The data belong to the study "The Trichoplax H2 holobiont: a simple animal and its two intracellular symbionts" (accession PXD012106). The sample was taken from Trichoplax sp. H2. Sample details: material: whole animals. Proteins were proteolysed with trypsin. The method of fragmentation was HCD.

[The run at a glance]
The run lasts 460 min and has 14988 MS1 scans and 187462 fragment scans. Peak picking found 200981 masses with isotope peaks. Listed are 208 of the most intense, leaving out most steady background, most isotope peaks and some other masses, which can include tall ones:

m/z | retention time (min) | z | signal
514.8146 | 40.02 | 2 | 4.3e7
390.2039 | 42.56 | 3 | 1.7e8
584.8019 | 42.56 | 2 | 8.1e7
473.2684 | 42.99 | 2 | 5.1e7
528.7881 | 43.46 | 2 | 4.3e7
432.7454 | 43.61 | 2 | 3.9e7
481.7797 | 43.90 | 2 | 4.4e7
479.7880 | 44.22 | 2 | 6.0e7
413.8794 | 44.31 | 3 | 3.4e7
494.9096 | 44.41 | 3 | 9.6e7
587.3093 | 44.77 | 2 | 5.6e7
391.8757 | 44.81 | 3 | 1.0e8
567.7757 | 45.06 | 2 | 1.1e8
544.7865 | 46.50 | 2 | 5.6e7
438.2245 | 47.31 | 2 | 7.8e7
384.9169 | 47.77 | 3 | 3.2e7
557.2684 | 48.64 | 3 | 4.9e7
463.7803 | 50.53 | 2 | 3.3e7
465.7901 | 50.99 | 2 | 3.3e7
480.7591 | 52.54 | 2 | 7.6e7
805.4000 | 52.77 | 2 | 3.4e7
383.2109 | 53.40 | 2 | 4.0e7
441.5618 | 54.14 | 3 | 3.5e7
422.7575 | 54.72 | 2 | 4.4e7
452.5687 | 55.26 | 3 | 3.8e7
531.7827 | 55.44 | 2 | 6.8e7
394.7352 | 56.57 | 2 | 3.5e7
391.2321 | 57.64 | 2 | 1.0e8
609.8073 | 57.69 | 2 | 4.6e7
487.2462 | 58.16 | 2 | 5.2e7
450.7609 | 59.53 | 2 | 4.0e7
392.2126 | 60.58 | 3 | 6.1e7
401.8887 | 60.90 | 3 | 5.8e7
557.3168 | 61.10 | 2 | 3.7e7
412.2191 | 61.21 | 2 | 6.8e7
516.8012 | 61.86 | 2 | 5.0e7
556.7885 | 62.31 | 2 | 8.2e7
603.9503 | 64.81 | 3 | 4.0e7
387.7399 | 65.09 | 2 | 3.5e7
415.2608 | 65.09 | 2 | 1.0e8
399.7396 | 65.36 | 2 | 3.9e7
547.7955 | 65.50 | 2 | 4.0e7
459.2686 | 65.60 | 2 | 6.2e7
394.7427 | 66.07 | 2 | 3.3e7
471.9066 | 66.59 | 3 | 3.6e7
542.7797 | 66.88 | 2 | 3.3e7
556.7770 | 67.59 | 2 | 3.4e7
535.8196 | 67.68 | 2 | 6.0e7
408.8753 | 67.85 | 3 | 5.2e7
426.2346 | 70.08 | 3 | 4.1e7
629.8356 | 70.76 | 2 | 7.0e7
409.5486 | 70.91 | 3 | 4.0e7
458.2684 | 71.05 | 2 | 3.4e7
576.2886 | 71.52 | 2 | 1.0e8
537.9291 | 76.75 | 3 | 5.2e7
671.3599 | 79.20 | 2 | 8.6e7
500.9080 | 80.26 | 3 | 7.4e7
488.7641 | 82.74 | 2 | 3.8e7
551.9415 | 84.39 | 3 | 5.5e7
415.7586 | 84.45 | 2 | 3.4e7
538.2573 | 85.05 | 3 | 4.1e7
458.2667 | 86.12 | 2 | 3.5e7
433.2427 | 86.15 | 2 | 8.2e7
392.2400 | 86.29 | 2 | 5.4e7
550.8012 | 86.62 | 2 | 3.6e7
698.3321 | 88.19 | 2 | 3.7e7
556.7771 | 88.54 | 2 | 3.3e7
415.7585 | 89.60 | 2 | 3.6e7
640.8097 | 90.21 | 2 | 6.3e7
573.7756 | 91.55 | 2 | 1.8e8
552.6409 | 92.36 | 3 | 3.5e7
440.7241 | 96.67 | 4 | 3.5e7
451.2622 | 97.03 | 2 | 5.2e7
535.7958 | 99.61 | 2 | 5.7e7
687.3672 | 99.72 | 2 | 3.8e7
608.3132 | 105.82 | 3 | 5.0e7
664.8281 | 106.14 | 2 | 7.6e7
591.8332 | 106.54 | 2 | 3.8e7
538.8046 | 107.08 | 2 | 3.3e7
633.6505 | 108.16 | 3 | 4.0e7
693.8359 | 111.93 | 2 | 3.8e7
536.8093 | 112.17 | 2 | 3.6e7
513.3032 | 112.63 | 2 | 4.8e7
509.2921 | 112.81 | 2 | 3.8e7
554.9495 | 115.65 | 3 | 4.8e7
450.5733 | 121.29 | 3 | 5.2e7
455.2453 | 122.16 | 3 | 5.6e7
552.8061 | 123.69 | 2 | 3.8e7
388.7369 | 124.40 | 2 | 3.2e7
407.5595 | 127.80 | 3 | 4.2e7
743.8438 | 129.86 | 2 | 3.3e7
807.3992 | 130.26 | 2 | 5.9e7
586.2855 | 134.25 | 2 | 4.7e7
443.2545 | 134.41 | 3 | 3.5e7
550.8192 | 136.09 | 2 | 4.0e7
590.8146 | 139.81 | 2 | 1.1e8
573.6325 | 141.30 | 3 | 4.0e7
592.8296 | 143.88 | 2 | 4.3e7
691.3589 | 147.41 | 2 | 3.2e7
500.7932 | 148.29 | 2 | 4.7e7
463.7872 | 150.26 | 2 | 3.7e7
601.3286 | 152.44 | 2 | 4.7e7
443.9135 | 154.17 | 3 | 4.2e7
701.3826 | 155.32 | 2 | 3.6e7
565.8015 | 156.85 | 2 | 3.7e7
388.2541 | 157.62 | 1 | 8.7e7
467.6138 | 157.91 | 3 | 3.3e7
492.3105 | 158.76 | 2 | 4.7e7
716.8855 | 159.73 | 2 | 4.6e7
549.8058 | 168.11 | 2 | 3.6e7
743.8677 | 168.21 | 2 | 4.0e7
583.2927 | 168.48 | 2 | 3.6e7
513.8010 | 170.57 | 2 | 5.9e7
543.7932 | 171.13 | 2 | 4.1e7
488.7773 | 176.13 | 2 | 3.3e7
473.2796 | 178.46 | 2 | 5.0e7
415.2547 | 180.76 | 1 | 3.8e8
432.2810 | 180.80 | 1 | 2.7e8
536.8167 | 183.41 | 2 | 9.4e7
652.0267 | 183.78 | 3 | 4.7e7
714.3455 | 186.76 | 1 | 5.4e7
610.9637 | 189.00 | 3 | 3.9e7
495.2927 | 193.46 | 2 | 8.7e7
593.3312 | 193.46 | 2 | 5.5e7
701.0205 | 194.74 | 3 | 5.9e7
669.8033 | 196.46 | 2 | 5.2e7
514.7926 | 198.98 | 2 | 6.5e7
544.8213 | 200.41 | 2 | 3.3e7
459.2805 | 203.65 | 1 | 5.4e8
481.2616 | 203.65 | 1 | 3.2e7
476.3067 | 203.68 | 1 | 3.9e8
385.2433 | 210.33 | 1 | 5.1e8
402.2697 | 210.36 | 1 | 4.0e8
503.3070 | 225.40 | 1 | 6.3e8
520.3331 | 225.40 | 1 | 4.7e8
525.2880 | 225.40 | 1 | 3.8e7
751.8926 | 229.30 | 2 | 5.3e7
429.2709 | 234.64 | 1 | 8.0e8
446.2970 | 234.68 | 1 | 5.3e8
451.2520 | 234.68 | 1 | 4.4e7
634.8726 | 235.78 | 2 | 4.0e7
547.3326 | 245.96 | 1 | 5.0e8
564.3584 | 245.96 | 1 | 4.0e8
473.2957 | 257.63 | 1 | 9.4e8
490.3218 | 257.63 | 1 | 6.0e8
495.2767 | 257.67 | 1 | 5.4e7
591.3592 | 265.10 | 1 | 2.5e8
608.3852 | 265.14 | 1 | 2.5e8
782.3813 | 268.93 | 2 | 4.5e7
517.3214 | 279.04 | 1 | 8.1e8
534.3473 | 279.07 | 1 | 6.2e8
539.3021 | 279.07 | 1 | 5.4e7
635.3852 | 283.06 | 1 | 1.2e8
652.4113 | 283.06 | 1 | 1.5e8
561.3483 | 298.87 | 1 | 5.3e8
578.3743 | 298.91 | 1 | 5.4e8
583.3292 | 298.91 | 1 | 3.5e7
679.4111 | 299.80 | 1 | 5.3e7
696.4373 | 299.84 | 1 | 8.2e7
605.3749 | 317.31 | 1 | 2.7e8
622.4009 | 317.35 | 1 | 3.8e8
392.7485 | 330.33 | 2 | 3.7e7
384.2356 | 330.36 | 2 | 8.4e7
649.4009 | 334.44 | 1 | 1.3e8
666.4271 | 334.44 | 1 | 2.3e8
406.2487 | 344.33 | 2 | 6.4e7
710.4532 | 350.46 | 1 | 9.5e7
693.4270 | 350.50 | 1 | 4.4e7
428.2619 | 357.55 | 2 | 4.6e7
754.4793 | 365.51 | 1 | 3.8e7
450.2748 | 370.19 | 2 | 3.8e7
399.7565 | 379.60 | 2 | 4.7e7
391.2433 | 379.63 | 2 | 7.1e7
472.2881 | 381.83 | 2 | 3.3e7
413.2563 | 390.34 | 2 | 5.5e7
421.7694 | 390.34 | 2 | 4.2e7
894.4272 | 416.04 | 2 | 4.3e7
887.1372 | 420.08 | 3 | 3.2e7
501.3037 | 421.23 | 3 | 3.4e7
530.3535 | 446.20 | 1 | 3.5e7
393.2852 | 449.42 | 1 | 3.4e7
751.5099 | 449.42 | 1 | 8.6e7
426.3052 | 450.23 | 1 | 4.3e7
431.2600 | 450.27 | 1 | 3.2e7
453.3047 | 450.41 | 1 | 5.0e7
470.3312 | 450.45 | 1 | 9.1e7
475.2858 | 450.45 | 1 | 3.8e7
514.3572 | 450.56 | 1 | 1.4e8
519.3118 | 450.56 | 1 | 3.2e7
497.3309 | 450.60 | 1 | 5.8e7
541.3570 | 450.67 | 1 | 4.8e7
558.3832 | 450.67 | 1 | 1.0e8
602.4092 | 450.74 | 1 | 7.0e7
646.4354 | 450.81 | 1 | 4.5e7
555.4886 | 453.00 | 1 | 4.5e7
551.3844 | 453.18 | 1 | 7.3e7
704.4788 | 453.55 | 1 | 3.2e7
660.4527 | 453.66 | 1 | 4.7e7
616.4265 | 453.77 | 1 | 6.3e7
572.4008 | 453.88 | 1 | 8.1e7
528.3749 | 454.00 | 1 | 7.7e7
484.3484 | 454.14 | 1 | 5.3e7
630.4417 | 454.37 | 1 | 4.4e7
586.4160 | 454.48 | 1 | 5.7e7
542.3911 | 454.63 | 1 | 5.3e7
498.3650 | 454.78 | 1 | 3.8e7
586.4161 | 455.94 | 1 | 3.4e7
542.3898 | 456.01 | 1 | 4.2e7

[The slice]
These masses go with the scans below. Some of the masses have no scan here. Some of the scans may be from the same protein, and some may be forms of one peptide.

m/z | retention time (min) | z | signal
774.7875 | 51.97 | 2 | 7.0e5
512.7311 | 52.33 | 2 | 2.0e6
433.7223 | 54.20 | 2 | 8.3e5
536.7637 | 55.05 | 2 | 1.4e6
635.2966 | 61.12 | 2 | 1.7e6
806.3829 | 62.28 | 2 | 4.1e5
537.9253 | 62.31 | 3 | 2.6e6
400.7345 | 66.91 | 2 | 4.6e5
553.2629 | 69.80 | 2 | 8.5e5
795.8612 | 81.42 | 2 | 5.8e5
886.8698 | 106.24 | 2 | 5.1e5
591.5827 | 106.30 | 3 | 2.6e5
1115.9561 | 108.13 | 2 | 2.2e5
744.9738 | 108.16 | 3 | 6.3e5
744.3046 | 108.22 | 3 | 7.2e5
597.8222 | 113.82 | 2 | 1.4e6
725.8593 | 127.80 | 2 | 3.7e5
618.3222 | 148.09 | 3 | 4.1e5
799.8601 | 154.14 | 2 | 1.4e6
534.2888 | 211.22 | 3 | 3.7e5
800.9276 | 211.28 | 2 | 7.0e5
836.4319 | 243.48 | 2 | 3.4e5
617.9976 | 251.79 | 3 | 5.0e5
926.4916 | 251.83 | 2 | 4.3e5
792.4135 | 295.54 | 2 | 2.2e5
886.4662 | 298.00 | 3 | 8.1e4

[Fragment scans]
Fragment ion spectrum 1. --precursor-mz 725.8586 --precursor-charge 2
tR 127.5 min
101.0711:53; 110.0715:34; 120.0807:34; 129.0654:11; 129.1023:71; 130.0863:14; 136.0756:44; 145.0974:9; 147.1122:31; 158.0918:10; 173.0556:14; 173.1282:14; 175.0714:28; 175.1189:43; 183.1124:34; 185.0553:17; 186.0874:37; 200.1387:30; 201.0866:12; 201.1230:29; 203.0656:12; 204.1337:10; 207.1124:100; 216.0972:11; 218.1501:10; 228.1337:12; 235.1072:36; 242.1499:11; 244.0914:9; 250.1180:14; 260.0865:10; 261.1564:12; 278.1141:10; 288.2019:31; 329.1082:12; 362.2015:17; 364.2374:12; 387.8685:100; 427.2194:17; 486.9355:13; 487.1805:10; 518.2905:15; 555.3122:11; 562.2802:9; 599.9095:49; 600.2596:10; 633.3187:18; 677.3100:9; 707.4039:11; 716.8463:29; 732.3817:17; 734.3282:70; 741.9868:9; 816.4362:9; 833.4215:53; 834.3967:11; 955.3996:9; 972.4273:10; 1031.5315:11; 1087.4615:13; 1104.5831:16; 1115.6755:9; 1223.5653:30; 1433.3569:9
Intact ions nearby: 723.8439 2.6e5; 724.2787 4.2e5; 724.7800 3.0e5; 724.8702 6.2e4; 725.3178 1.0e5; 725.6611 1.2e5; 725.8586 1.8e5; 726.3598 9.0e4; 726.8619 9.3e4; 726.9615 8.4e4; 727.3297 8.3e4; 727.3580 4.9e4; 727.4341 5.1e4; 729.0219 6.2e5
Interpretation: N(+0.98)GSSGTLTVDGVSQK, probability 0.90
Protein: Agrin (TRIADDRAFT_57635, B3S003, Trichoplax adhaerens)
Peak annotations:
mz,ion
101.07,imm. Q
129.10,y1-H2O+
130.09,y1-NH3+
147.11,y1+
173.06,b2+
260.09,b3+
329.11,b4-H2O+
362.20,y3+
487.18,b6-H2O+
518.29,y5+
600.26,b7-H2O+
633.32,y6+
716.85,precursor-H2O++
732.38,y7+
972.43,b11-H2O+
1104.58,y11+

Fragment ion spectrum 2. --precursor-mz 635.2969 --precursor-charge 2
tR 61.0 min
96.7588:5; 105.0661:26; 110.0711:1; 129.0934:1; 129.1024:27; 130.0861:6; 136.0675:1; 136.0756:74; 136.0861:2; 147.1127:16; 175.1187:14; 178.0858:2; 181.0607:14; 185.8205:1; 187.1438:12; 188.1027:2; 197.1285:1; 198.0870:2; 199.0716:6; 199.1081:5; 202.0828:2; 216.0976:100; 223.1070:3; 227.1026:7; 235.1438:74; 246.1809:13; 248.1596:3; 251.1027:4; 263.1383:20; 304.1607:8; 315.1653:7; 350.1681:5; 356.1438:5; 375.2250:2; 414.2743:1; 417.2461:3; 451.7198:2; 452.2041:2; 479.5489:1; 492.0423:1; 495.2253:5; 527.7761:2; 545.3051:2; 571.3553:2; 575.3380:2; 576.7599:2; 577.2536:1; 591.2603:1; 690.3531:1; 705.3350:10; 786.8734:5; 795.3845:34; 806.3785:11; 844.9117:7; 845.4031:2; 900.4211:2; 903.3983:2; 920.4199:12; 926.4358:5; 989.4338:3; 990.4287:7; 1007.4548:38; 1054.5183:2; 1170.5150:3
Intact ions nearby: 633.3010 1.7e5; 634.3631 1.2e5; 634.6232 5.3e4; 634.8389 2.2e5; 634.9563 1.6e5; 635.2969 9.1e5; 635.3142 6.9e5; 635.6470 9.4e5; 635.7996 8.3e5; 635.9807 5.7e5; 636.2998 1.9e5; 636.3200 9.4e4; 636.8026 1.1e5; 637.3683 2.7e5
Interpretation: VYSNTC(+57.02)QLER, probability 0.99
Protein: Agrin (TRIADDRAFT_57635, B3S003, Trichoplax adhaerens)
Peak annotations:
mz,ion
136.08,imm. Y
175.12,y1+
188.10,int(NT-CO)
198.09,int(NT-H2O)
202.08,int(SN)
216.10,int(NT)
223.11,int(YS-CO)
235.14,a2+
251.10,int(YS)
263.14,b2+
304.16,y2+
350.17,b3+
417.25,y3+
452.20,y7-NH3++
495.23,y8-H2O++
545.31,y4+
576.76,y9-H2O++
577.25,y9-NH3++
705.34,y5+
806.38,y6+
903.40,y7-NH3+
920.42,y7+
989.43,y8-H2O+
990.43,y8-NH3+
1007.45,y8+
1170.52,y9+

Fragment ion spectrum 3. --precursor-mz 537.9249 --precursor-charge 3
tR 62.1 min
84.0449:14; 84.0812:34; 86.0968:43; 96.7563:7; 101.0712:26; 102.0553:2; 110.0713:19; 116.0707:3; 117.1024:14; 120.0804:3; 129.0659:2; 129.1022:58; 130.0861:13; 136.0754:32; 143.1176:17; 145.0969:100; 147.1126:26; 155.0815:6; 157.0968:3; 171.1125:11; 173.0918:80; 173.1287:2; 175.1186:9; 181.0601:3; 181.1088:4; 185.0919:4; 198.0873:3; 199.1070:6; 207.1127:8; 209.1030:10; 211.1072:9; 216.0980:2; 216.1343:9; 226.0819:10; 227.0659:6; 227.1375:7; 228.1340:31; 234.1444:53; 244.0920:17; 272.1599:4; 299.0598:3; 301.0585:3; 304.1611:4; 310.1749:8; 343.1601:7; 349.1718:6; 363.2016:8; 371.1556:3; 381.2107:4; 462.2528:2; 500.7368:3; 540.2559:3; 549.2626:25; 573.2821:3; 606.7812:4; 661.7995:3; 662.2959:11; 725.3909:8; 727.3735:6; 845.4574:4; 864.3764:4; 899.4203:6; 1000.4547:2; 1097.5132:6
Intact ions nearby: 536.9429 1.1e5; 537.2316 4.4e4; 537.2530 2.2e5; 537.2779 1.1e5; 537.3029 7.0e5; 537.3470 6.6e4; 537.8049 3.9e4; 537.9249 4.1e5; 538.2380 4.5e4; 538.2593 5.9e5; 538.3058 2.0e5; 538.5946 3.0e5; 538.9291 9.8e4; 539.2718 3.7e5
Interpretation: TAVQDPTGDHQLDSK, probability 0.99
Protein: Agrin (TRIADDRAFT_57635, B3S003, Trichoplax adhaerens)
Peak annotations:
mz,ion
84.04,imm. Q-NH3
84.08,imm. K-NH3
86.10,imm. L/I
101.07,imm. Q
110.07,imm. H
129.10,y1-H2O+
130.09,y1-NH3+
143.12,int(AV-CO)
145.10,a2+
147.11,y1+
155.08,b2-H2O+
171.11,int(AV)
173.09,b2+
199.11,int(PT)
216.10,int(QD-CO)
216.13,y2-H2O+
228.13,int(VQ)
234.14,y2+
244.09,int(QD)
272.16,b3+
343.16,int(VQD)
349.17,y3+
371.16,int(DPTG)
462.25,y4+
500.74,y9++
540.26,y10-H2O++
549.26,y10++
573.28,y5-NH3+
606.78,y11++
661.80,y12-H2O++
662.30,y12-NH3++
727.37,y6+
899.42,y8+
1097.51,y10+

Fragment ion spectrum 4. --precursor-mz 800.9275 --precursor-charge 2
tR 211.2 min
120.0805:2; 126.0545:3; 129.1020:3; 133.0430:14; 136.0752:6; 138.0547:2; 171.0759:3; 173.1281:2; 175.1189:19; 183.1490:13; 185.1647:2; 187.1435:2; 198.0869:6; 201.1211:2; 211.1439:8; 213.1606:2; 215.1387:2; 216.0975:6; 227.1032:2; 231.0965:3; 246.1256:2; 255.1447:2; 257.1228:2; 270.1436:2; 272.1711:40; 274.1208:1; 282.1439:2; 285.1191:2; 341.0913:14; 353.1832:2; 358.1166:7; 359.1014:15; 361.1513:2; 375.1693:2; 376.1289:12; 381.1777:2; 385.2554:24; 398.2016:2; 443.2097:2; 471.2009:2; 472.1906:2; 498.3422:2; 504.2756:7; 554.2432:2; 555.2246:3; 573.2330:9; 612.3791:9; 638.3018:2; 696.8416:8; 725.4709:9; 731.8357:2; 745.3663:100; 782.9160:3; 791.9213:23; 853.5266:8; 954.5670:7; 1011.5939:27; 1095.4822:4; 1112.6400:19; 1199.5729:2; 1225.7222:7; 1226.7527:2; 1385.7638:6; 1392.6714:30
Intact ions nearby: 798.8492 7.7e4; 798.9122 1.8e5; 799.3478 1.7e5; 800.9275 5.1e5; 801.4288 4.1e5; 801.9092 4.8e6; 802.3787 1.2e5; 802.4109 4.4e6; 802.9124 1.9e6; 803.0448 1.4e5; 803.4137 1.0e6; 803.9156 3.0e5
Interpretation: QSC(+57.02)LTGTQLNILPR, probability 0.99
Protein: Agrin (TRIADDRAFT_57635, B3S003, Trichoplax adhaerens)
Peak annotations:
mz,ion
133.04,imm. C(cam)
175.12,y1+
183.15,int(LP-CO)
187.14,int(LT-CO)
198.09,b2-H2O+
211.14,int(LP)
215.14,int(LT)
216.10,b2+
246.13,int(C(+57.02)L-CO)
255.14,y2-NH3+
272.17,y2+
274.12,int(C(+57.02)L)
358.12,b3-H2O+
359.10,b3-NH3+
361.15,int(SC(+57.02)L)
375.17,int(C(+57.02)LT)
376.13,b3+
385.26,y3+
471.20,b4-H2O+
472.19,b4-NH3+
498.34,y4+
573.23,b5-NH3+
612.38,y5+
725.47,y6+
791.92,precursor-H2O++
853.53,y7+
954.57,y8+
1011.59,y9+
1112.64,y10+
1199.57,b11-NH3+
1225.72,y11+
1385.76,y12+

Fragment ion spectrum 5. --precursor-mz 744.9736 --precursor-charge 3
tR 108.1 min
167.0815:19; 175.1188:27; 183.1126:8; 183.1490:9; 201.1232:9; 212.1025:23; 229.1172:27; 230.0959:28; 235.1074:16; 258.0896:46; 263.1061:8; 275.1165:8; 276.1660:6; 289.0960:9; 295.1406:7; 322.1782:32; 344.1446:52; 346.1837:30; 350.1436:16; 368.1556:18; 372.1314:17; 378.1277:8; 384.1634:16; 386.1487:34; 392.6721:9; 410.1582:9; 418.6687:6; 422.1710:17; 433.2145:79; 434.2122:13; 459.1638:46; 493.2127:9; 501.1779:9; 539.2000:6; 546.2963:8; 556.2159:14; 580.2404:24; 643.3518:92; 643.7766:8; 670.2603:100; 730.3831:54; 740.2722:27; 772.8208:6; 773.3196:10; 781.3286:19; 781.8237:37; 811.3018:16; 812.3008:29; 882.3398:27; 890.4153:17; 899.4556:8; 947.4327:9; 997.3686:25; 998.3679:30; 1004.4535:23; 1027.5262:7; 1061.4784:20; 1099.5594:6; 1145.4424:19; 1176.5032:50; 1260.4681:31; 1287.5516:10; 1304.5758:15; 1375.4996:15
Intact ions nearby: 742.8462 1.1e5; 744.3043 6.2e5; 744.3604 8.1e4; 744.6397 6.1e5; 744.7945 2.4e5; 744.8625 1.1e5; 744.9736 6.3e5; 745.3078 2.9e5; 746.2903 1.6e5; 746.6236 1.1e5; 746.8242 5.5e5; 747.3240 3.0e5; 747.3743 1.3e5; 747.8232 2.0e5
Interpretation: NPC(+57.02)SPNPC(+57.02)QN(+0.98)GGGC(+57.02)SPLSGNR selected as M+2, probability 0.90
Protein: Agrin (TRIADDRAFT_57635, B3S003, Trichoplax adhaerens)
Peak annotations:
mz,ion
175.12,y1+
183.11,int(LS-H2O)
201.12,int(LS)
212.10,b2+
230.10,int(PC(+57.02)-CO)
258.09,int(PC(+57.02))
289.10,int(C(+57.02)Q)
322.18,y6++
346.18,y3+
372.13,b3+
386.15,int(PC(+57.02)Q)
433.21,y4+
459.16,b4+
501.18,int(PC(+57.02)QN(+0.98))
546.30,y5+
556.22,b5+
580.24,y12-NH3++
643.35,y6+
643.78,y13-H2O++
670.26,b6+
730.38,y7+
772.82,y15-NH3++
773.32,y15-NH3++ isotope
781.33,y15++
781.82,y15++ isotope
890.42,y8+
947.43,y9+
1004.45,y10+
1061.48,y11+
1176.50,y12+
1287.55,y13-NH3+
1304.58,y13+

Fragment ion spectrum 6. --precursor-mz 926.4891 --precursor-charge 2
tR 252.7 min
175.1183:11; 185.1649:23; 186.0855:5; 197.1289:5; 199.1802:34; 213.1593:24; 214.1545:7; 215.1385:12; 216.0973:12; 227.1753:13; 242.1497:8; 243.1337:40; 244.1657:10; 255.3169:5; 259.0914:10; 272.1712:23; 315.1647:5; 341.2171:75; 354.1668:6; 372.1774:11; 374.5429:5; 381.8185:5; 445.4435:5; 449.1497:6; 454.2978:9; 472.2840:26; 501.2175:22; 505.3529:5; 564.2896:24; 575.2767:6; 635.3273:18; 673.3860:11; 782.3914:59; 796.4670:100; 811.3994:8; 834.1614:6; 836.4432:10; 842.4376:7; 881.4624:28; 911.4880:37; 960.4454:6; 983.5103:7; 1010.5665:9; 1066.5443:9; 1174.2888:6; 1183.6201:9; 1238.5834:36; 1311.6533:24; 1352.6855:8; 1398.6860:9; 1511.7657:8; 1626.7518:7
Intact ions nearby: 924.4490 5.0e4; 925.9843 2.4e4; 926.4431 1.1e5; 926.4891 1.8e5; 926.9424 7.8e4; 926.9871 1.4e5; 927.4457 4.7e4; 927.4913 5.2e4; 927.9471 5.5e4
Interpretation: IVQLSDDAVDPNISLPR, probability 0.90
Protein: Agrin (TRIADDRAFT_57635, B3S003, Trichoplax adhaerens)
Peak annotations:
mz,ion
175.12,y1+
185.16,a2+
213.16,b2+
214.15,int(QL-CO)
242.15,int(QL)
272.17,y2+
315.16,int(NIS)
341.22,b3+
454.30,b4+
472.28,y4+
796.47,y7+
911.49,y8+
1010.57,y9+
1311.65,y12+
1398.69,y13+
1511.77,y14+
Likely co-fragmented peptide: IEEELGDNAVFAGANFR [z=2] - b2+ 243.13, b3+ 372.18, b4+ 501.22, y5+ 564.29, y6+ 635.33, y7+ 782.39, y8+ 881.46, y10+ 1066.54, y12+ 1238.58

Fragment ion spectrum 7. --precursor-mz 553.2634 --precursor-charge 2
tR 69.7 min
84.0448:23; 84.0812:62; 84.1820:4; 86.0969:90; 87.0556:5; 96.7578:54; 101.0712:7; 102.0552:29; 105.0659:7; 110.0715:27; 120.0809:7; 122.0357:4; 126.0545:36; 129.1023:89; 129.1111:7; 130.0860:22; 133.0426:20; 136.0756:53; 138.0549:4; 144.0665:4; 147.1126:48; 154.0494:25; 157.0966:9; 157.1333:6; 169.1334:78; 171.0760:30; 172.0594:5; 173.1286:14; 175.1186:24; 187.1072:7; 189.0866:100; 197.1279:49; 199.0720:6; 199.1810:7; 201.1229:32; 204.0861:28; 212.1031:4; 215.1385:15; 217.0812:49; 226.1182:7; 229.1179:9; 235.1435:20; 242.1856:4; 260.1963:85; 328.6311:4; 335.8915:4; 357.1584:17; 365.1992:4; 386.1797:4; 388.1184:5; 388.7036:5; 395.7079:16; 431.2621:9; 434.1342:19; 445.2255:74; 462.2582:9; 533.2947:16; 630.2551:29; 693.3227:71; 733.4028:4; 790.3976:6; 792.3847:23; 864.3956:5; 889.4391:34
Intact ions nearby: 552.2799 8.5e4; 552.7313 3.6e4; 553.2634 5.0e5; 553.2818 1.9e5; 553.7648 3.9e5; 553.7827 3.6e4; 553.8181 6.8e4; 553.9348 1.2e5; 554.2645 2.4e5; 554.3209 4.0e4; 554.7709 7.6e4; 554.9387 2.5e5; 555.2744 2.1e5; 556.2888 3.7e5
Interpretation: SEPVC(+57.02)ASDLK, probability 0.99
Protein: Agrin (TRIADDRAFT_57635, B3S003, Trichoplax adhaerens)
Peak annotations:
mz,ion
84.04,imm. E-H2O
84.08,imm. K-NH3
86.10,imm. L/I
102.06,imm. E
129.10,y1-H2O+
130.09,y1-NH3+
133.04,imm. C(cam)
147.11,y1+
189.09,a2+
199.07,b2-H2O+
217.08,b2+
242.19,y2-H2O+
260.20,y2+
357.16,int(PVC(+57.02))
434.13,int(C(+57.02)ASD)
445.23,y8++
462.26,y4+
533.29,y5+
630.26,int(PVC(+57.02)ASD)
693.32,y6+
792.38,y7+
889.44,y8+

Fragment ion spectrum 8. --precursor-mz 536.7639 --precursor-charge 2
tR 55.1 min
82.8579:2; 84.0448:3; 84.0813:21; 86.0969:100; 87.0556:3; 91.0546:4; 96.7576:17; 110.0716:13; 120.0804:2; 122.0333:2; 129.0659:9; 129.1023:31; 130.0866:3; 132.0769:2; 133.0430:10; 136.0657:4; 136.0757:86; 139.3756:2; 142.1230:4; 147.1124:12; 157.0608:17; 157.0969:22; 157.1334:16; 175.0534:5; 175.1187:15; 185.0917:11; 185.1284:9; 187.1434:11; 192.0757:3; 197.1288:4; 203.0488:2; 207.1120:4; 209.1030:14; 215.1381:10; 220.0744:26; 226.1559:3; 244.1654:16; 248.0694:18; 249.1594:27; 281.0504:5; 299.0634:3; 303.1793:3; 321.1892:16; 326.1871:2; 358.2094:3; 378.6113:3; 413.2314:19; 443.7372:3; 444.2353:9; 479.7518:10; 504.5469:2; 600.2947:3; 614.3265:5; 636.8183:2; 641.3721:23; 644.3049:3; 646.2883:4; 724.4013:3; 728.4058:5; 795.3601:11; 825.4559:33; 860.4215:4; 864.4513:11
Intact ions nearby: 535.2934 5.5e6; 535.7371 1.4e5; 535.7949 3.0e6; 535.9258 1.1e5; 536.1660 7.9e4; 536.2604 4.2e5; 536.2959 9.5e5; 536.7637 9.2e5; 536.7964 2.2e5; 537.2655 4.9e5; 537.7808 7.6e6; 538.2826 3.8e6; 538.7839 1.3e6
Interpretation: C(+57.02)SPSPLQQR, probability 0.98
Protein: Agrin (TRIADDRAFT_57635, B3S003, Trichoplax adhaerens)
Peak annotations:
mz,ion
84.04,imm. Q-NH3
86.10,imm. L/I
133.04,a1+
175.12,y1+
220.07,a2+
248.07,b2+
303.18,y2+
321.19,y5++
413.23,y7++
641.37,y5+
728.41,y6+
825.46,y7+

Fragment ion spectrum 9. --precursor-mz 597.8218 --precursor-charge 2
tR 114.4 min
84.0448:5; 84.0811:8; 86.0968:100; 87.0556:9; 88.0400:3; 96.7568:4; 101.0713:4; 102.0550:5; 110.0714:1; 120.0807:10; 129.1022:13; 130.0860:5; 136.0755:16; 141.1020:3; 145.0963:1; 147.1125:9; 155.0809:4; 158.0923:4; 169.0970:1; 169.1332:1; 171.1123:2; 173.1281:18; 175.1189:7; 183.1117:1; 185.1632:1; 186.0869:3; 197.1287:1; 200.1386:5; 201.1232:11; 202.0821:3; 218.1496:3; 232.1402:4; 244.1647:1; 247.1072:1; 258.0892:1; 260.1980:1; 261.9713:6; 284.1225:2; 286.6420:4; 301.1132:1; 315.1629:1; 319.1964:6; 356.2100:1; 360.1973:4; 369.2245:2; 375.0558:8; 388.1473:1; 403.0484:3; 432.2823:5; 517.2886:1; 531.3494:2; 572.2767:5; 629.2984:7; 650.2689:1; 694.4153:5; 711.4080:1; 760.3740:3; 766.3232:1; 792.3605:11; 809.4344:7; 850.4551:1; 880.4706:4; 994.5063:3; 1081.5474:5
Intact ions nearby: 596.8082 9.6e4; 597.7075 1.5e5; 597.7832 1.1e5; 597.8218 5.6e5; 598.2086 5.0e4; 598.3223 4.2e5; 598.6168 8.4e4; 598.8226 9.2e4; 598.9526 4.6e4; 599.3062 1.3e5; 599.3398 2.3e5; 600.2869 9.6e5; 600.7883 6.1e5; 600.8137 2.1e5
Interpretation: ISNADYVITAK, probability 0.99
Protein: Agrin (TRIADDRAFT_57635, B3S003, Trichoplax adhaerens)
Peak annotations:
mz,ion
84.08,imm. K-NH3
86.10,imm. L/I
87.06,imm. N
88.04,imm. D
129.10,y1-H2O+
130.09,y1-NH3+
136.08,imm. Y
147.11,y1+
158.09,int(NA-CO)
173.13,a2+
183.11,b2-H2O+
186.09,int(NA)
200.14,y2-H2O+
201.12,b2+
202.08,int(SN)
218.15,y2+
301.11,int(NAD)
315.16,b3+
319.20,y3+
388.15,int(SNAD)
432.28,y4+
531.35,y5+
694.42,y6+
809.43,y7+
880.47,y8+
994.51,y9+
1081.55,y10+

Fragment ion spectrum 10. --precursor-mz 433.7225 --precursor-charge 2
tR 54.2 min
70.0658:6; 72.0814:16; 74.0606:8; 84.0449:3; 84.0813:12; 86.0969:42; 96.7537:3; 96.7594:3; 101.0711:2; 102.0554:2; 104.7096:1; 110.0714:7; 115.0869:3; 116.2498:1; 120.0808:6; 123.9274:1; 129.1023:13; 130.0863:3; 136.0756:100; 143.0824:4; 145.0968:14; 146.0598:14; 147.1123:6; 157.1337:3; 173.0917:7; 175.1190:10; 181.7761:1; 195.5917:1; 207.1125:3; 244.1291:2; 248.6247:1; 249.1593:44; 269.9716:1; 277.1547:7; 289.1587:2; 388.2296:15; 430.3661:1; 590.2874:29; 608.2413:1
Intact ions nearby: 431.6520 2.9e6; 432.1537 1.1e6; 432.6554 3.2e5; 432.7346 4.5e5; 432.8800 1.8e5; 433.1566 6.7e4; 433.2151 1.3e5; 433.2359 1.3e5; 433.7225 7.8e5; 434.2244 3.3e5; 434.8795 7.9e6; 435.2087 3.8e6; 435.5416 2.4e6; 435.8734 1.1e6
Interpretation: YLSDVNR, probability 0.25
Protein: Agrin (TRIADDRAFT_57635, B3S003, Trichoplax adhaerens), if the peptide is right
Peak annotations:
mz,ion
72.08,imm. V
86.10,imm. L/I
136.08,imm. Y
175.12,y1+
249.16,a2+
277.15,b2+
289.16,y2+
388.23,y3+
590.29,y5+

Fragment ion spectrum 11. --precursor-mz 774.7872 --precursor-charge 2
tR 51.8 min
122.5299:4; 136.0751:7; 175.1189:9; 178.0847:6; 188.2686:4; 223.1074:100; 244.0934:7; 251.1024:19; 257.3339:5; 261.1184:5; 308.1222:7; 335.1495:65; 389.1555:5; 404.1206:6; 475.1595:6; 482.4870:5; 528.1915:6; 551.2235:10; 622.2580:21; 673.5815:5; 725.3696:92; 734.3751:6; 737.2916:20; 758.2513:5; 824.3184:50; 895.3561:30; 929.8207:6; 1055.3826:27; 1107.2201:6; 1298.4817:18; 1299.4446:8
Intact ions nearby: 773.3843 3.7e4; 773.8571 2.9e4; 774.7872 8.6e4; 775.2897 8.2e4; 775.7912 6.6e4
Interpretation: SYGGEC(+57.02)ASDATDC(+57.02)R, probability 0.99
Protein: Agrin (TRIADDRAFT_57635, B3S003, Trichoplax adhaerens)
Peak annotations:
mz,ion
136.08,imm. Y
175.12,y1+
223.11,a2+
244.09,int(GGE)
251.10,b2+
308.12,b3+
335.15,y2+
404.12,int(GGEC(+57.02))
528.19,y9++
551.22,y4+
622.26,y5+
737.29,y6+
824.32,y7+
895.36,y8+
1055.38,y9+
1298.48,y12+

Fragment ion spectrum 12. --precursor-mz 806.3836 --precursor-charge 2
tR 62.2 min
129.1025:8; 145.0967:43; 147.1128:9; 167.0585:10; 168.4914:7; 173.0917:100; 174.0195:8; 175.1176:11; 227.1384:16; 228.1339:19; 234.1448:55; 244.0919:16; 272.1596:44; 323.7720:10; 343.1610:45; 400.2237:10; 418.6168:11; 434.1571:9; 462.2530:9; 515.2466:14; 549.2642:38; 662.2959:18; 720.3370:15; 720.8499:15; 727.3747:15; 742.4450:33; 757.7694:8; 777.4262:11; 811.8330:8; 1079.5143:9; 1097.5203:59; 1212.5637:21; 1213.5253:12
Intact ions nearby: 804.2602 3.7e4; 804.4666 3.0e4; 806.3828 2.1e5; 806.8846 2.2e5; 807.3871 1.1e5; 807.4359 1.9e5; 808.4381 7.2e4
The same neutral mass as scan 3, in a different charge state and at about the same time. Recurring here: that scan's b2+, b3+, y1+, y2+, y4+, y6+, y10+ and y10++.
Interpretation: TAVQDPTGDHQLDSK, probability 0.99
Protein: Agrin (TRIADDRAFT_57635, B3S003, Trichoplax adhaerens)
Peak annotations:
mz,ion
129.10,y1-H2O+
145.10,a2+
147.11,y1+
173.09,b2+
228.13,int(VQ)
234.14,y2+
244.09,int(QD)
272.16,b3+
343.16,int(VQD)
400.22,b4+
462.25,y4+
515.25,b5+
549.26,y10++
662.30,y12-NH3++
720.34,y13++
727.37,y6+
1079.51,y10-H2O+
1097.52,y10+
1212.56,y11+

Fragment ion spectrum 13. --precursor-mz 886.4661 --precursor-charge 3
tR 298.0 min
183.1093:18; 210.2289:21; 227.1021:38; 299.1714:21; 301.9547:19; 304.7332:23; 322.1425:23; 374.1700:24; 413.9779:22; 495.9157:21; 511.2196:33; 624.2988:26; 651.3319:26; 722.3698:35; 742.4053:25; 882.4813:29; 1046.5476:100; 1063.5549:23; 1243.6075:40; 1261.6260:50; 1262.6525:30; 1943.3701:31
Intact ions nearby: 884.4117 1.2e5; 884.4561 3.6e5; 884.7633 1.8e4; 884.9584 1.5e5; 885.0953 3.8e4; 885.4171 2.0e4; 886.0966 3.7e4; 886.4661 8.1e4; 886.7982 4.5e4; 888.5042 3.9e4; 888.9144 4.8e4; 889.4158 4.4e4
Interpretation: EGASVLNVDGNILIGGTPNIATTTSNK selected as M+1, probability 0.60
Protein: Agrin (TRIADDRAFT_57635, B3S003, Trichoplax adhaerens), if the peptide is right
Peak annotations:
mz,ion
299.17,int(NIA)
651.33,y6+
722.37,y7+
1046.55,y10+
1243.61,y13-H2O+
1261.63,y13+

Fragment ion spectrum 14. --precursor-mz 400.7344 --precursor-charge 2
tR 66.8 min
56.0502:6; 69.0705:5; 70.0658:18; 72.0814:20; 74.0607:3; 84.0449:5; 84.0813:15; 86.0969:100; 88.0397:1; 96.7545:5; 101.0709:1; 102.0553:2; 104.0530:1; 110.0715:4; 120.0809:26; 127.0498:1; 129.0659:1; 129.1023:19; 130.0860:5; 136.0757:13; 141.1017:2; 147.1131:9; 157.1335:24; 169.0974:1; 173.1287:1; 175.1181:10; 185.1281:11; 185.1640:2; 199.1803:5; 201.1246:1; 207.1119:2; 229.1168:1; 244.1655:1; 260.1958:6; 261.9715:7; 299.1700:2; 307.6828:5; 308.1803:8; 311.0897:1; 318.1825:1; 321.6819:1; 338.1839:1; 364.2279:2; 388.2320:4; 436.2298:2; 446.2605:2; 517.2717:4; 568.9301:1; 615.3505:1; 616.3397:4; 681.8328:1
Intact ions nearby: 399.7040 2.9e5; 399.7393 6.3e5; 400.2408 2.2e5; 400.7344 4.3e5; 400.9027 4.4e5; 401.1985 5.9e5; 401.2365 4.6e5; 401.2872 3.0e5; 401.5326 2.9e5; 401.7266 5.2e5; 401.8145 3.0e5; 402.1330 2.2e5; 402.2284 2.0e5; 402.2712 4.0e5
Interpretation: IAVEVNR, probability 0.45
Protein: Agrin (TRIADDRAFT_57635, B3S003, Trichoplax adhaerens), if the peptide is right
Peak annotations:
mz,ion
72.08,imm. V
84.04,imm. E-H2O
86.10,imm. L/I
102.06,imm. E
157.13,a2+
175.12,y1+
185.13,b2+
201.12,int(VE-CO)
229.12,int(VE)
388.23,y3+
517.27,y4+
616.34,y5+

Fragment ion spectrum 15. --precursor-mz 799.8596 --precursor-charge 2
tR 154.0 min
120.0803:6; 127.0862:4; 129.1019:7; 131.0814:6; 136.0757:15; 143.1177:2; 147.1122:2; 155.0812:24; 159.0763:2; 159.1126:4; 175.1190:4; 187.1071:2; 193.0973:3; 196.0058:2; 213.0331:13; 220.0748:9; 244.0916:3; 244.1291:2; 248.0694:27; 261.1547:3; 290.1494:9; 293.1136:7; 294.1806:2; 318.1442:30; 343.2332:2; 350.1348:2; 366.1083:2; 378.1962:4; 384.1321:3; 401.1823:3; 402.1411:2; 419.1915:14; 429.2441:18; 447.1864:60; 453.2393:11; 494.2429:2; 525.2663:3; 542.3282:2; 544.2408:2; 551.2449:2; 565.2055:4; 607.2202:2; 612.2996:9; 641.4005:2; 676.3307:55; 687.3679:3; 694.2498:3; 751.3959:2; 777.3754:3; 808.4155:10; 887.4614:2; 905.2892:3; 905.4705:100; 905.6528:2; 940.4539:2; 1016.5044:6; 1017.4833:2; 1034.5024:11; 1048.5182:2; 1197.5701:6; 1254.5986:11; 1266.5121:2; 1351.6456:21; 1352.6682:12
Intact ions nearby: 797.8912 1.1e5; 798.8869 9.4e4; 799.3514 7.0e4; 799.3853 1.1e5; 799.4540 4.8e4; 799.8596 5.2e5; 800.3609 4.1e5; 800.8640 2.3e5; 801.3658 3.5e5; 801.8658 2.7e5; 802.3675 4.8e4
Interpretation: SC(+57.02)PGYEPPVSFSGSK, probability 0.99
Protein: Agrin (TRIADDRAFT_57635, B3S003, Trichoplax adhaerens)
Peak annotations:
mz,ion
120.08,imm. F
127.09,int(PG-CO)
129.10,y1-H2O+
136.08,imm. Y
147.11,y1+
155.08,int(PG)
159.11,int(VS-CO)
187.11,int(VS)
220.07,a2+
248.07,b2+
293.11,int(YE)
294.18,int(PPV)
318.14,int(PGY)
350.13,int(GYE)
378.20,y4+
384.13,b4-H2O+
402.14,b4+
447.19,int(PGYE)
453.24,y9++
525.27,y5+
544.24,int(PGYEP)
565.21,b5+
612.30,y6+
676.33,y13++
694.25,b6+
808.42,y8+
887.46,y9-H2O+
905.47,y9+
1016.50,y10-H2O+
1017.48,y10-NH3+
1034.50,y10+
1197.57,y11+
1254.60,y12+
1351.65,y13+

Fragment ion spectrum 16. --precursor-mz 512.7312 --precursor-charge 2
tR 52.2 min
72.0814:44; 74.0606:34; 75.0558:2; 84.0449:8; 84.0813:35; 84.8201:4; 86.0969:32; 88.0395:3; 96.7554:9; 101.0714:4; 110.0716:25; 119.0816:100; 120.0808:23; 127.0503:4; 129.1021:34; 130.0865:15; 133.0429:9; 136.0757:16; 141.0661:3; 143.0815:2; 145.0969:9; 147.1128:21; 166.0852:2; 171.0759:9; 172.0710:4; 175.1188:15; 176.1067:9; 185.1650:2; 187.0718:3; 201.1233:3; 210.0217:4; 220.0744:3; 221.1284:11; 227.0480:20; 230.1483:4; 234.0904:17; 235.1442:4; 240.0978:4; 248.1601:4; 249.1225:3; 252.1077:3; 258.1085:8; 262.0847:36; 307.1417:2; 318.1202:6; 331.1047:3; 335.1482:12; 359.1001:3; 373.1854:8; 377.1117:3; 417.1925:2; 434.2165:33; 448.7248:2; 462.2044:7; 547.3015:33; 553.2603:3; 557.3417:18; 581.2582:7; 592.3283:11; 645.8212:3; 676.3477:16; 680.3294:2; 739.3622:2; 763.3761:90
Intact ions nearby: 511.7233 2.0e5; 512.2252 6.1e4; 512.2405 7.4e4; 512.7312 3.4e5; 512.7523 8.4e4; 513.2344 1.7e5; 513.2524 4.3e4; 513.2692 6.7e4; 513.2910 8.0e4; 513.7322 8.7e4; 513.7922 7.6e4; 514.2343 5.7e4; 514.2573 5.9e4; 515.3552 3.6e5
Interpretation: TC(+57.02)SEIVC(+57.02)R, probability 0.99
Protein: Agrin (TRIADDRAFT_57635, B3S003, Trichoplax adhaerens)
Peak annotations:
mz,ion
72.08,imm. V
74.06,a1+
84.04,imm. E-H2O
86.10,imm. L/I
133.04,imm. C(cam)
175.12,y1+
234.09,a2+
262.08,b2+
318.12,y2-NH3+
331.10,b3-H2O+
335.15,y2+
359.10,int(C(+57.02)SE-H2O)
373.19,y6-H2O++
377.11,int(C(+57.02)SE)
417.19,y3-NH3+
434.22,y3+
462.20,y7++
547.30,y4+
676.35,y5+
763.38,y6+

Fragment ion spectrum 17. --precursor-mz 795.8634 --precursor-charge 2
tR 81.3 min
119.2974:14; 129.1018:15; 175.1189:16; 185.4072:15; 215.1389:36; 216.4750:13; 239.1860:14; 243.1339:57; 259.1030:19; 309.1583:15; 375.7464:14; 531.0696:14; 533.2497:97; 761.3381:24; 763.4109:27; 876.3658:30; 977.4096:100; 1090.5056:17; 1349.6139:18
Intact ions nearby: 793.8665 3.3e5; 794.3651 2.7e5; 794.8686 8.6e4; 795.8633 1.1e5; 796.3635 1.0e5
Interpretation: LESNGITDNNPTC(+57.02)R, probability 0.99
Protein: Agrin (TRIADDRAFT_57635, B3S003, Trichoplax adhaerens)
Peak annotations:
mz,ion
175.12,y1+
215.14,a2+
243.13,b2+
259.10,int(SNG)
533.25,y4+
761.34,y6+
876.37,y7+
977.41,y8+

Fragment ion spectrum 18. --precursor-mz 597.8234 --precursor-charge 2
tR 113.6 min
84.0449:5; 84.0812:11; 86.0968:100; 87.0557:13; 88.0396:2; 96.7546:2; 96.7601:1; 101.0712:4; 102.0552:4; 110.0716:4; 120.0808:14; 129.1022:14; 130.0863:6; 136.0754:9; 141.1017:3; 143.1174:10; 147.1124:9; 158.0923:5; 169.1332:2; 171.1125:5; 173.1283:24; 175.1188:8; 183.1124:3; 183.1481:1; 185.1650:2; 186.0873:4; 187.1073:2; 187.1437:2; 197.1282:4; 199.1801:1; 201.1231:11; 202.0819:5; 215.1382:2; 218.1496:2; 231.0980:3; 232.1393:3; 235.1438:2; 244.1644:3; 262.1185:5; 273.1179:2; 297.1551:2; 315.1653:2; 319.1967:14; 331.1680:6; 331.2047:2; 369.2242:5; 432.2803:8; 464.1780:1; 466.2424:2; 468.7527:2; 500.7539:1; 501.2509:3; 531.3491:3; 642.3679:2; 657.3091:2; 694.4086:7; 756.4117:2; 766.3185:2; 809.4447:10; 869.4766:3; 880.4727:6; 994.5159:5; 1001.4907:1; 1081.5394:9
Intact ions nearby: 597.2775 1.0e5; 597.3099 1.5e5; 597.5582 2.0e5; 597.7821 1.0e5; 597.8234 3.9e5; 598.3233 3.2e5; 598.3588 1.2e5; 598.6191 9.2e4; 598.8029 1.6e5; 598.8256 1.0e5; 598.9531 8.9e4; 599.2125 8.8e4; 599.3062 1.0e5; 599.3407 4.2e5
The same precursor as scan 9. Shared peaks include that scan's y3+, y4+, y5+, y6+, y7+, y8+, y9+ and y10+.
Interpretation: ISNADYVITAK, probability 0.99
Protein: Agrin (TRIADDRAFT_57635, B3S003, Trichoplax adhaerens)
Peak annotations:
mz,ion
84.08,imm. K-NH3
86.10,imm. L/I
87.06,imm. N
88.04,imm. D
129.10,y1-H2O+
130.09,y1-NH3+
136.08,imm. Y
147.11,y1+
158.09,int(NA-CO)
173.13,a2+
183.11,b2-H2O+
186.09,int(NA)
187.14,int(IT-CO)
197.13,int(IT-H2O)
201.12,b2+
202.08,int(SN)
215.14,int(IT)
218.15,y2+
273.12,int(SNA)
297.16,b3-H2O+
315.17,b3+
319.20,y3+
432.28,y4+
464.18,int(NADY)
531.35,y5+
694.41,y6+
809.44,y7+
880.47,y8+
994.52,y9+
1081.54,y10+

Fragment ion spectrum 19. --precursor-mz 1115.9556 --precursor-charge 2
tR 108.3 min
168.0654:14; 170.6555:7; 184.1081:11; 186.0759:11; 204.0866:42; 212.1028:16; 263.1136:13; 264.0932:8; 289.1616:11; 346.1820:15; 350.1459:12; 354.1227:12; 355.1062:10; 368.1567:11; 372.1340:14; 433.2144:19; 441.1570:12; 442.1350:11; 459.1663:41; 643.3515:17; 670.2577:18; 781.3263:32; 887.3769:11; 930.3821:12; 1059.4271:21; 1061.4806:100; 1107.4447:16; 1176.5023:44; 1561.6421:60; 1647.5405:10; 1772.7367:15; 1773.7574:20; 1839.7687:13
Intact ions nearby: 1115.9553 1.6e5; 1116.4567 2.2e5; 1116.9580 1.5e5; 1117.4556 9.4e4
Interpretation: NPC(+57.02)SPNPC(+57.02)QN(+0.98)GGGC(+57.02)SPLSGNR, probability 0.99
Protein: Agrin (TRIADDRAFT_57635, B3S003, Trichoplax adhaerens)
Peak annotations:
mz,ion
184.11,a2+
212.10,b2+
289.16,y2+
346.18,y3+
354.12,b3-H2O+
355.11,b3-NH3+
372.13,b3+
433.21,y4+
441.16,b4-H2O+
442.14,b4-NH3+
459.17,b4+
643.35,y6+
670.26,b6+
781.33,y15++
930.38,y18++
1061.48,y11+
1107.44,precursor-NH3++
1176.50,y12+
1561.64,y15+
1772.74,y17+

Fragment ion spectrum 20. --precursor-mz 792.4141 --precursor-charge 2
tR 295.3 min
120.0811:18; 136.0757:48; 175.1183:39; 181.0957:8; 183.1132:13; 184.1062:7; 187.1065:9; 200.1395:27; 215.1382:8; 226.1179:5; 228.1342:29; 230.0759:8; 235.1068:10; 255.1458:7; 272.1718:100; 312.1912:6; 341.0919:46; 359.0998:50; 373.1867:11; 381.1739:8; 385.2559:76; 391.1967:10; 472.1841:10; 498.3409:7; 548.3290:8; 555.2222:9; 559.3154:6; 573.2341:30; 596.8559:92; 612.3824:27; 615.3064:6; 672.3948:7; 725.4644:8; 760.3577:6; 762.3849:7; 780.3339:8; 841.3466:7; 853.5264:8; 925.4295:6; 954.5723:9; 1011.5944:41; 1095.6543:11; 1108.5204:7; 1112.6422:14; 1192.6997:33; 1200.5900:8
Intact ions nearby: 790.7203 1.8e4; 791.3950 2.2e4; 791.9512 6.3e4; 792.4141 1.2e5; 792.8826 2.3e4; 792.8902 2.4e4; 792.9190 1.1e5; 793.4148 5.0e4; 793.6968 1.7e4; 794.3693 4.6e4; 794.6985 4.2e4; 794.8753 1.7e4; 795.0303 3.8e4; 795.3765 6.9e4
Relative to scan 4, the neutral mass is about 17.03 Da lighter. The peaks in common include that scan's y3+, y4+, y5+, y6+, y7+, y8+, y9+ and y10+. Moved by the same mass: scan 4's b3+ to 359.10.
Interpretation: (-17.03)-QSC(+57.02)LTGTQLNILPR, probability 0.99
Protein: Agrin (TRIADDRAFT_57635, B3S003, Trichoplax adhaerens)
Peak annotations:
mz,ion
175.12,y1+
200.14,int(LN-CO)
215.14,int(LT)
228.13,int(LN)
255.15,y2-NH3+
272.17,y2+
341.09,b3-H2O+
359.10,b3+
385.26,y3+
472.18,b4+
498.34,y4+
555.22,b5-H2O+
573.23,b5+
612.38,y5+
725.46,y6+
841.35,b8-H2O+
853.53,y7+
954.57,y8+
1011.59,y9+
1112.64,y10+

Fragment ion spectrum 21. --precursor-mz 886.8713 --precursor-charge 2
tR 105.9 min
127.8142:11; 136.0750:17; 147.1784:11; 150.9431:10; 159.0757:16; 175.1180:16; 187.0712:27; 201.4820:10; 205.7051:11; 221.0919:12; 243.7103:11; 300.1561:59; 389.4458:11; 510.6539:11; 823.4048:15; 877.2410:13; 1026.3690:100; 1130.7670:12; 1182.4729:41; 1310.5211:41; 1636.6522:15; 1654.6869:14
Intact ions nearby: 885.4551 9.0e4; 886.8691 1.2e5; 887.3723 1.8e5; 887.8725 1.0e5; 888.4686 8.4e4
Interpretation: DAIYGAGVSSC(+57.02)NDC(+57.02)QR, probability 0.90
Protein: Agrin (TRIADDRAFT_57635, B3S003, Trichoplax adhaerens)
Peak annotations:
mz,ion
136.08,imm. Y
159.08,a2+
175.12,y1+
187.07,b2+
221.09,int(YG)
300.16,b3+
1026.37,y8+
1182.47,y10+
1310.52,b13+

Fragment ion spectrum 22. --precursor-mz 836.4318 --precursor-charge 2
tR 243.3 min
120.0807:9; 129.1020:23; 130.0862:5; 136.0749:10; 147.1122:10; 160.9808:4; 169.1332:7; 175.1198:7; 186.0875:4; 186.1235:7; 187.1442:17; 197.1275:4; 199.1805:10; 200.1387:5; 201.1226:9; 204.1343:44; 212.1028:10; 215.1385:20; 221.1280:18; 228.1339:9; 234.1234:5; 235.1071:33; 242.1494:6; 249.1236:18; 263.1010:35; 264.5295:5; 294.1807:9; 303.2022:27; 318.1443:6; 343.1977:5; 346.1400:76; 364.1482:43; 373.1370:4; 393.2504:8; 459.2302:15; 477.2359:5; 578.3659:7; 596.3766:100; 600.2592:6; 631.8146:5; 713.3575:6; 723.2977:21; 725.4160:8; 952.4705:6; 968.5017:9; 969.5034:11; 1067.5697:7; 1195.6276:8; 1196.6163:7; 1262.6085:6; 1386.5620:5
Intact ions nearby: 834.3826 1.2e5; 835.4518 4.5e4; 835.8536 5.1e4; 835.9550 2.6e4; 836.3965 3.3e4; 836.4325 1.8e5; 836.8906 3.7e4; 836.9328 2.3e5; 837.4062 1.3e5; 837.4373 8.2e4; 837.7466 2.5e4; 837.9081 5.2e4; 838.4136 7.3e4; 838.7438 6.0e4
Interpretation: DFTIQVNEEPPVVGK, probability 0.99
Protein: Agrin (TRIADDRAFT_57635, B3S003, Trichoplax adhaerens)
Peak annotations:
mz,ion
120.08,imm. F
129.10,y1-H2O+
130.09,y1-NH3+
147.11,y1+
169.13,int(PV-CO)
186.12,y2-H2O+
187.14,int(TI-CO)
197.13,int(PV)
200.14,int(QV-CO)
204.13,y2+
215.14,int(TI)
221.13,int(FT-CO)
228.13,int(QV)
235.11,a2+
242.15,int(IQ)
249.12,int(FT)
263.10,b2+
294.18,int(PPV)
303.20,y3+
343.20,int(TIQ)
346.14,b3-H2O+
364.15,b3+
373.14,int(NEE)
393.25,int(PPVV)
477.24,b4+
596.38,y6+
725.42,y7+
968.50,y9+
1067.57,y10+
1195.63,y11+

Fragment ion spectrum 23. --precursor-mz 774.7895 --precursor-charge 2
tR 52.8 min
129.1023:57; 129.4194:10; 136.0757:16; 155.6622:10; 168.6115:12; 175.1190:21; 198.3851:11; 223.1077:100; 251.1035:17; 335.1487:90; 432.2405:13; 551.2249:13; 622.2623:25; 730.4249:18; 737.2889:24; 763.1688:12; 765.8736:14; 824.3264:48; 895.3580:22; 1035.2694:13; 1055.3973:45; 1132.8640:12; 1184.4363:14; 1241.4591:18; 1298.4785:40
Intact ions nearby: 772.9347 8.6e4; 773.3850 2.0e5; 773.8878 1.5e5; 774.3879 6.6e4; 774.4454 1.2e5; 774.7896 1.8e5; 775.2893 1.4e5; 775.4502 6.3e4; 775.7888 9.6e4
Same precursor as scan 11. Recurring here: scan 11's y2+, y4+, y5+, y6+, y7+, y8+, y9+ and y12+.
Interpretation: SYGGEC(+57.02)ASDATDC(+57.02)R, probability 0.99
Protein: Agrin (TRIADDRAFT_57635, B3S003, Trichoplax adhaerens)
Peak annotations:
mz,ion
136.08,imm. Y
175.12,y1+
223.11,a2+
251.10,b2+
335.15,y2+
551.22,y4+
622.26,y5+
737.29,y6+
824.33,y7+
895.36,y8+
1055.40,y9+
1184.44,y10+
1241.46,y11+
1298.48,y12+

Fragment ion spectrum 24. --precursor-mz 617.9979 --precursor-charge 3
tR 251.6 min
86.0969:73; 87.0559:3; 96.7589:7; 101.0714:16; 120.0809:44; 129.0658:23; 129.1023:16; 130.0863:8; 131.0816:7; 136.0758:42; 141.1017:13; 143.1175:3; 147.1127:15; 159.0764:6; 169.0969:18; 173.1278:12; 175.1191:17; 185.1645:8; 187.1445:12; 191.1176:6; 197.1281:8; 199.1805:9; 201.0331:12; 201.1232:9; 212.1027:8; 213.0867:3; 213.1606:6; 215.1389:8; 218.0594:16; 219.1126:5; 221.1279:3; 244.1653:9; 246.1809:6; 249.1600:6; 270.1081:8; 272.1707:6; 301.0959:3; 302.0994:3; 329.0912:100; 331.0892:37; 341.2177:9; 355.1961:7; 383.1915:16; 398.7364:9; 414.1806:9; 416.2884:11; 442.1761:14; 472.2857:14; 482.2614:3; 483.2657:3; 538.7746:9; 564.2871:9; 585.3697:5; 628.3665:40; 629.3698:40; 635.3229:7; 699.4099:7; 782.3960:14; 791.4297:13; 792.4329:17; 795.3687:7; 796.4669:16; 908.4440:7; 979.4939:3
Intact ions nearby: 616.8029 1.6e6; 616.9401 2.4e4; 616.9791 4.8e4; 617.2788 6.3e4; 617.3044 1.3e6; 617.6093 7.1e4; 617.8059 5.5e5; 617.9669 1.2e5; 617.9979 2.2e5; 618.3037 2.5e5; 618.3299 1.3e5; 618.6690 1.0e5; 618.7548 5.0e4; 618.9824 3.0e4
The same neutral mass as scan 6, in a different charge state. The peaks in common include that scan's b2+, b3+, y1+, y2+, y4+ and y7+.
Interpretation: IVQLSDDAVDPNISLPR, probability 0.99
Protein: Agrin (TRIADDRAFT_57635, B3S003, Trichoplax adhaerens)
Peak annotations:
mz,ion
86.10,imm. L/I
87.06,imm. N
101.07,imm. Q
175.12,y1+
185.16,a2+
213.16,b2+
272.17,y2+
341.22,b3+
398.74,y7++
472.29,y4+
585.37,y5+
699.41,y6+
796.47,y7+

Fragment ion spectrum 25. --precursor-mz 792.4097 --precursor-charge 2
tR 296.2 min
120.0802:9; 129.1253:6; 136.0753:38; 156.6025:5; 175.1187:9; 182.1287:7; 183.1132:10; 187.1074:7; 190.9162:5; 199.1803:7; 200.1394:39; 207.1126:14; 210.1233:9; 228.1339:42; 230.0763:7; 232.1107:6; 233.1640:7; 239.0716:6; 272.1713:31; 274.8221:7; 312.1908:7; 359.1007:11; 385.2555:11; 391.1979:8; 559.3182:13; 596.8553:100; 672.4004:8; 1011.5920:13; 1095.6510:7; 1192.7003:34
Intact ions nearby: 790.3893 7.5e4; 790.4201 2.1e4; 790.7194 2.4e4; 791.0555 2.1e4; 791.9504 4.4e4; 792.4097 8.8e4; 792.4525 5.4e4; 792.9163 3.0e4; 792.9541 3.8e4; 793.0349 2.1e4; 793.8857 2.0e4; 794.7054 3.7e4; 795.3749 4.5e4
Same precursor as scan 20. Recurring here: scan 20's b3+, y1+, y2+, y3+ and y9+.
Interpretation: (-17.03)-QSC(+57.02)LTGTQLNILPR, probability 0.90
Protein: Agrin (TRIADDRAFT_57635, B3S003, Trichoplax adhaerens)
Peak annotations:
mz,ion
175.12,y1+
272.17,y2+
359.10,b3+
385.26,y3+
1011.59,y9+

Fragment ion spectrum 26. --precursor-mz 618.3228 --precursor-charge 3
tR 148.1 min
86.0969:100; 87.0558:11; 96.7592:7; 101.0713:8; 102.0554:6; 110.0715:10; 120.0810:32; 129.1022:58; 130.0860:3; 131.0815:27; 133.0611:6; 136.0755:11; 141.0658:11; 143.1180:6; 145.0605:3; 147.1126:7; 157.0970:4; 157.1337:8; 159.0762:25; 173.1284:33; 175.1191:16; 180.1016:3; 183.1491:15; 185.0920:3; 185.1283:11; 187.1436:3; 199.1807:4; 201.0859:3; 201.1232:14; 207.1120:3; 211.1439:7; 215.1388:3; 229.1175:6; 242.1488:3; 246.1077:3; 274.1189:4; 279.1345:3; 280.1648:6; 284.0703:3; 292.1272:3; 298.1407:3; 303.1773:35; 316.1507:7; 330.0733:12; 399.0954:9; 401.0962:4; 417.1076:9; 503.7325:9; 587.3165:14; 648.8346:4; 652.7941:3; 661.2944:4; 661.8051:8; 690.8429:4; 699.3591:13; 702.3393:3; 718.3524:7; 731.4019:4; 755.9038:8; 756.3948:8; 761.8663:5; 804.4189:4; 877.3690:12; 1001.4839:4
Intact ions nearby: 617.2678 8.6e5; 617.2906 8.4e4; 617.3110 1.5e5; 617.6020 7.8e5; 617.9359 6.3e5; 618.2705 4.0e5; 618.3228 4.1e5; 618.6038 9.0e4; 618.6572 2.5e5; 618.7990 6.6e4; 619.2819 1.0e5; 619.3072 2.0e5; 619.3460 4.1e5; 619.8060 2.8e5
Interpretation: SASPLTLNNSHDINITR, probability 0.90
Protein: Agrin (TRIADDRAFT_57635, B3S003, Trichoplax adhaerens)
Peak annotations:
mz,ion
86.10,imm. L/I
87.06,imm. N
110.07,imm. H
131.08,a2+
141.07,b2-H2O+
159.08,b2+
175.12,y1+
246.11,b3+
648.83,y11++
690.84,y12-NH3++
699.36,y12++
731.40,y6+
755.90,y13++

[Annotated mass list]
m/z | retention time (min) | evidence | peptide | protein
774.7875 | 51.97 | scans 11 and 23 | SYGGEC(+57.02)ASDATDC(+57.02)R | Agrin (B3S003)
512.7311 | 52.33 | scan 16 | TC(+57.02)SEIVC(+57.02)R | Agrin (B3S003)
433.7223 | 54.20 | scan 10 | YLSDVNR (only a guess) | Agrin (B3S003), if the peptide is right
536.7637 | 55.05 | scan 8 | C(+57.02)SPSPLQQR | Agrin (B3S003)
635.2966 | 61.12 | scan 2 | VYSNTC(+57.02)QLER | Agrin (B3S003)
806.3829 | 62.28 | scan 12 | TAVQDPTGDHQLDSK | Agrin (B3S003)
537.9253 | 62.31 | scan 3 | TAVQDPTGDHQLDSK | Agrin (B3S003)
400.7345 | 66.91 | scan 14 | IAVEVNR (only a guess) | Agrin (B3S003), if the peptide is right
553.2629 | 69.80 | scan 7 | SEPVC(+57.02)ASDLK | Agrin (B3S003)
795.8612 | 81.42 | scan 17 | LESNGITDNNPTC(+57.02)R | Agrin (B3S003)
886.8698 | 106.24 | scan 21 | DAIYGAGVSSC(+57.02)NDC(+57.02)QR | Agrin (B3S003)
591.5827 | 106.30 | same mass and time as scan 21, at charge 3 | DAIYGAGVSSC(+57.02)NDC(+57.02)QR | Agrin (B3S003)
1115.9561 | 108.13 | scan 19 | NPC(+57.02)SPNPC(+57.02)QN(+0.98)GGGC(+57.02)SPLSGNR | Agrin (B3S003)
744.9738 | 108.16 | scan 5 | NPC(+57.02)SPNPC(+57.02)QN(+0.98)GGGC(+57.02)SPLSGNR selected as M+2 | Agrin (B3S003)
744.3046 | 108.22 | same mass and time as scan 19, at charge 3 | NPC(+57.02)SPNPC(+57.02)QN(+0.98)GGGC(+57.02)SPLSGNR | Agrin (B3S003)
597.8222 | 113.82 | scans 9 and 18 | ISNADYVITAK | Agrin (B3S003)
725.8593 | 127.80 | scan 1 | N(+0.98)GSSGTLTVDGVSQK | Agrin (B3S003)
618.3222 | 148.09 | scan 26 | SASPLTLNNSHDINITR | Agrin (B3S003)
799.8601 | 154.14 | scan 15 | SC(+57.02)PGYEPPVSFSGSK | Agrin (B3S003)
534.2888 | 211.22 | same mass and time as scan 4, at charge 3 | QSC(+57.02)LTGTQLNILPR | Agrin (B3S003)
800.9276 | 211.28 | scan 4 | QSC(+57.02)LTGTQLNILPR | Agrin (B3S003)
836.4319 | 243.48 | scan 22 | DFTIQVNEEPPVVGK | Agrin (B3S003)
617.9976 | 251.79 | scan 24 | IVQLSDDAVDPNISLPR | Agrin (B3S003)
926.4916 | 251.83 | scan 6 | IVQLSDDAVDPNISLPR | Agrin (B3S003)
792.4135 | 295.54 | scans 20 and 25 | (-17.03)-QSC(+57.02)LTGTQLNILPR | Agrin (B3S003)
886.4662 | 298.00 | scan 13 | EGASVLNVDGNILIGGTPNIATTTSNK selected as M+1 (uncertain) | Agrin (B3S003), if the peptide is right

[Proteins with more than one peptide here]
- Scans 1, 2, 3, 4, 5, 6, 7, 8, 9, 11, 12, 15, 16, 17, 18, 19, 20, 21, 22, 23, 24, 25 and 26: 16 peptides of Agrin (TRIADDRAFT_57635, B3S003, Trichoplax adhaerens). These scans cover residues 23-42, 127-141, 144-151, 176-209, 231-244, 285-298, 431-445, 524-544, 689-705, 777-792, 1294-1308, 1372-1386 and 1538-1554 of its 1556 residues. Scans 10, 13 and 14 may belong here too.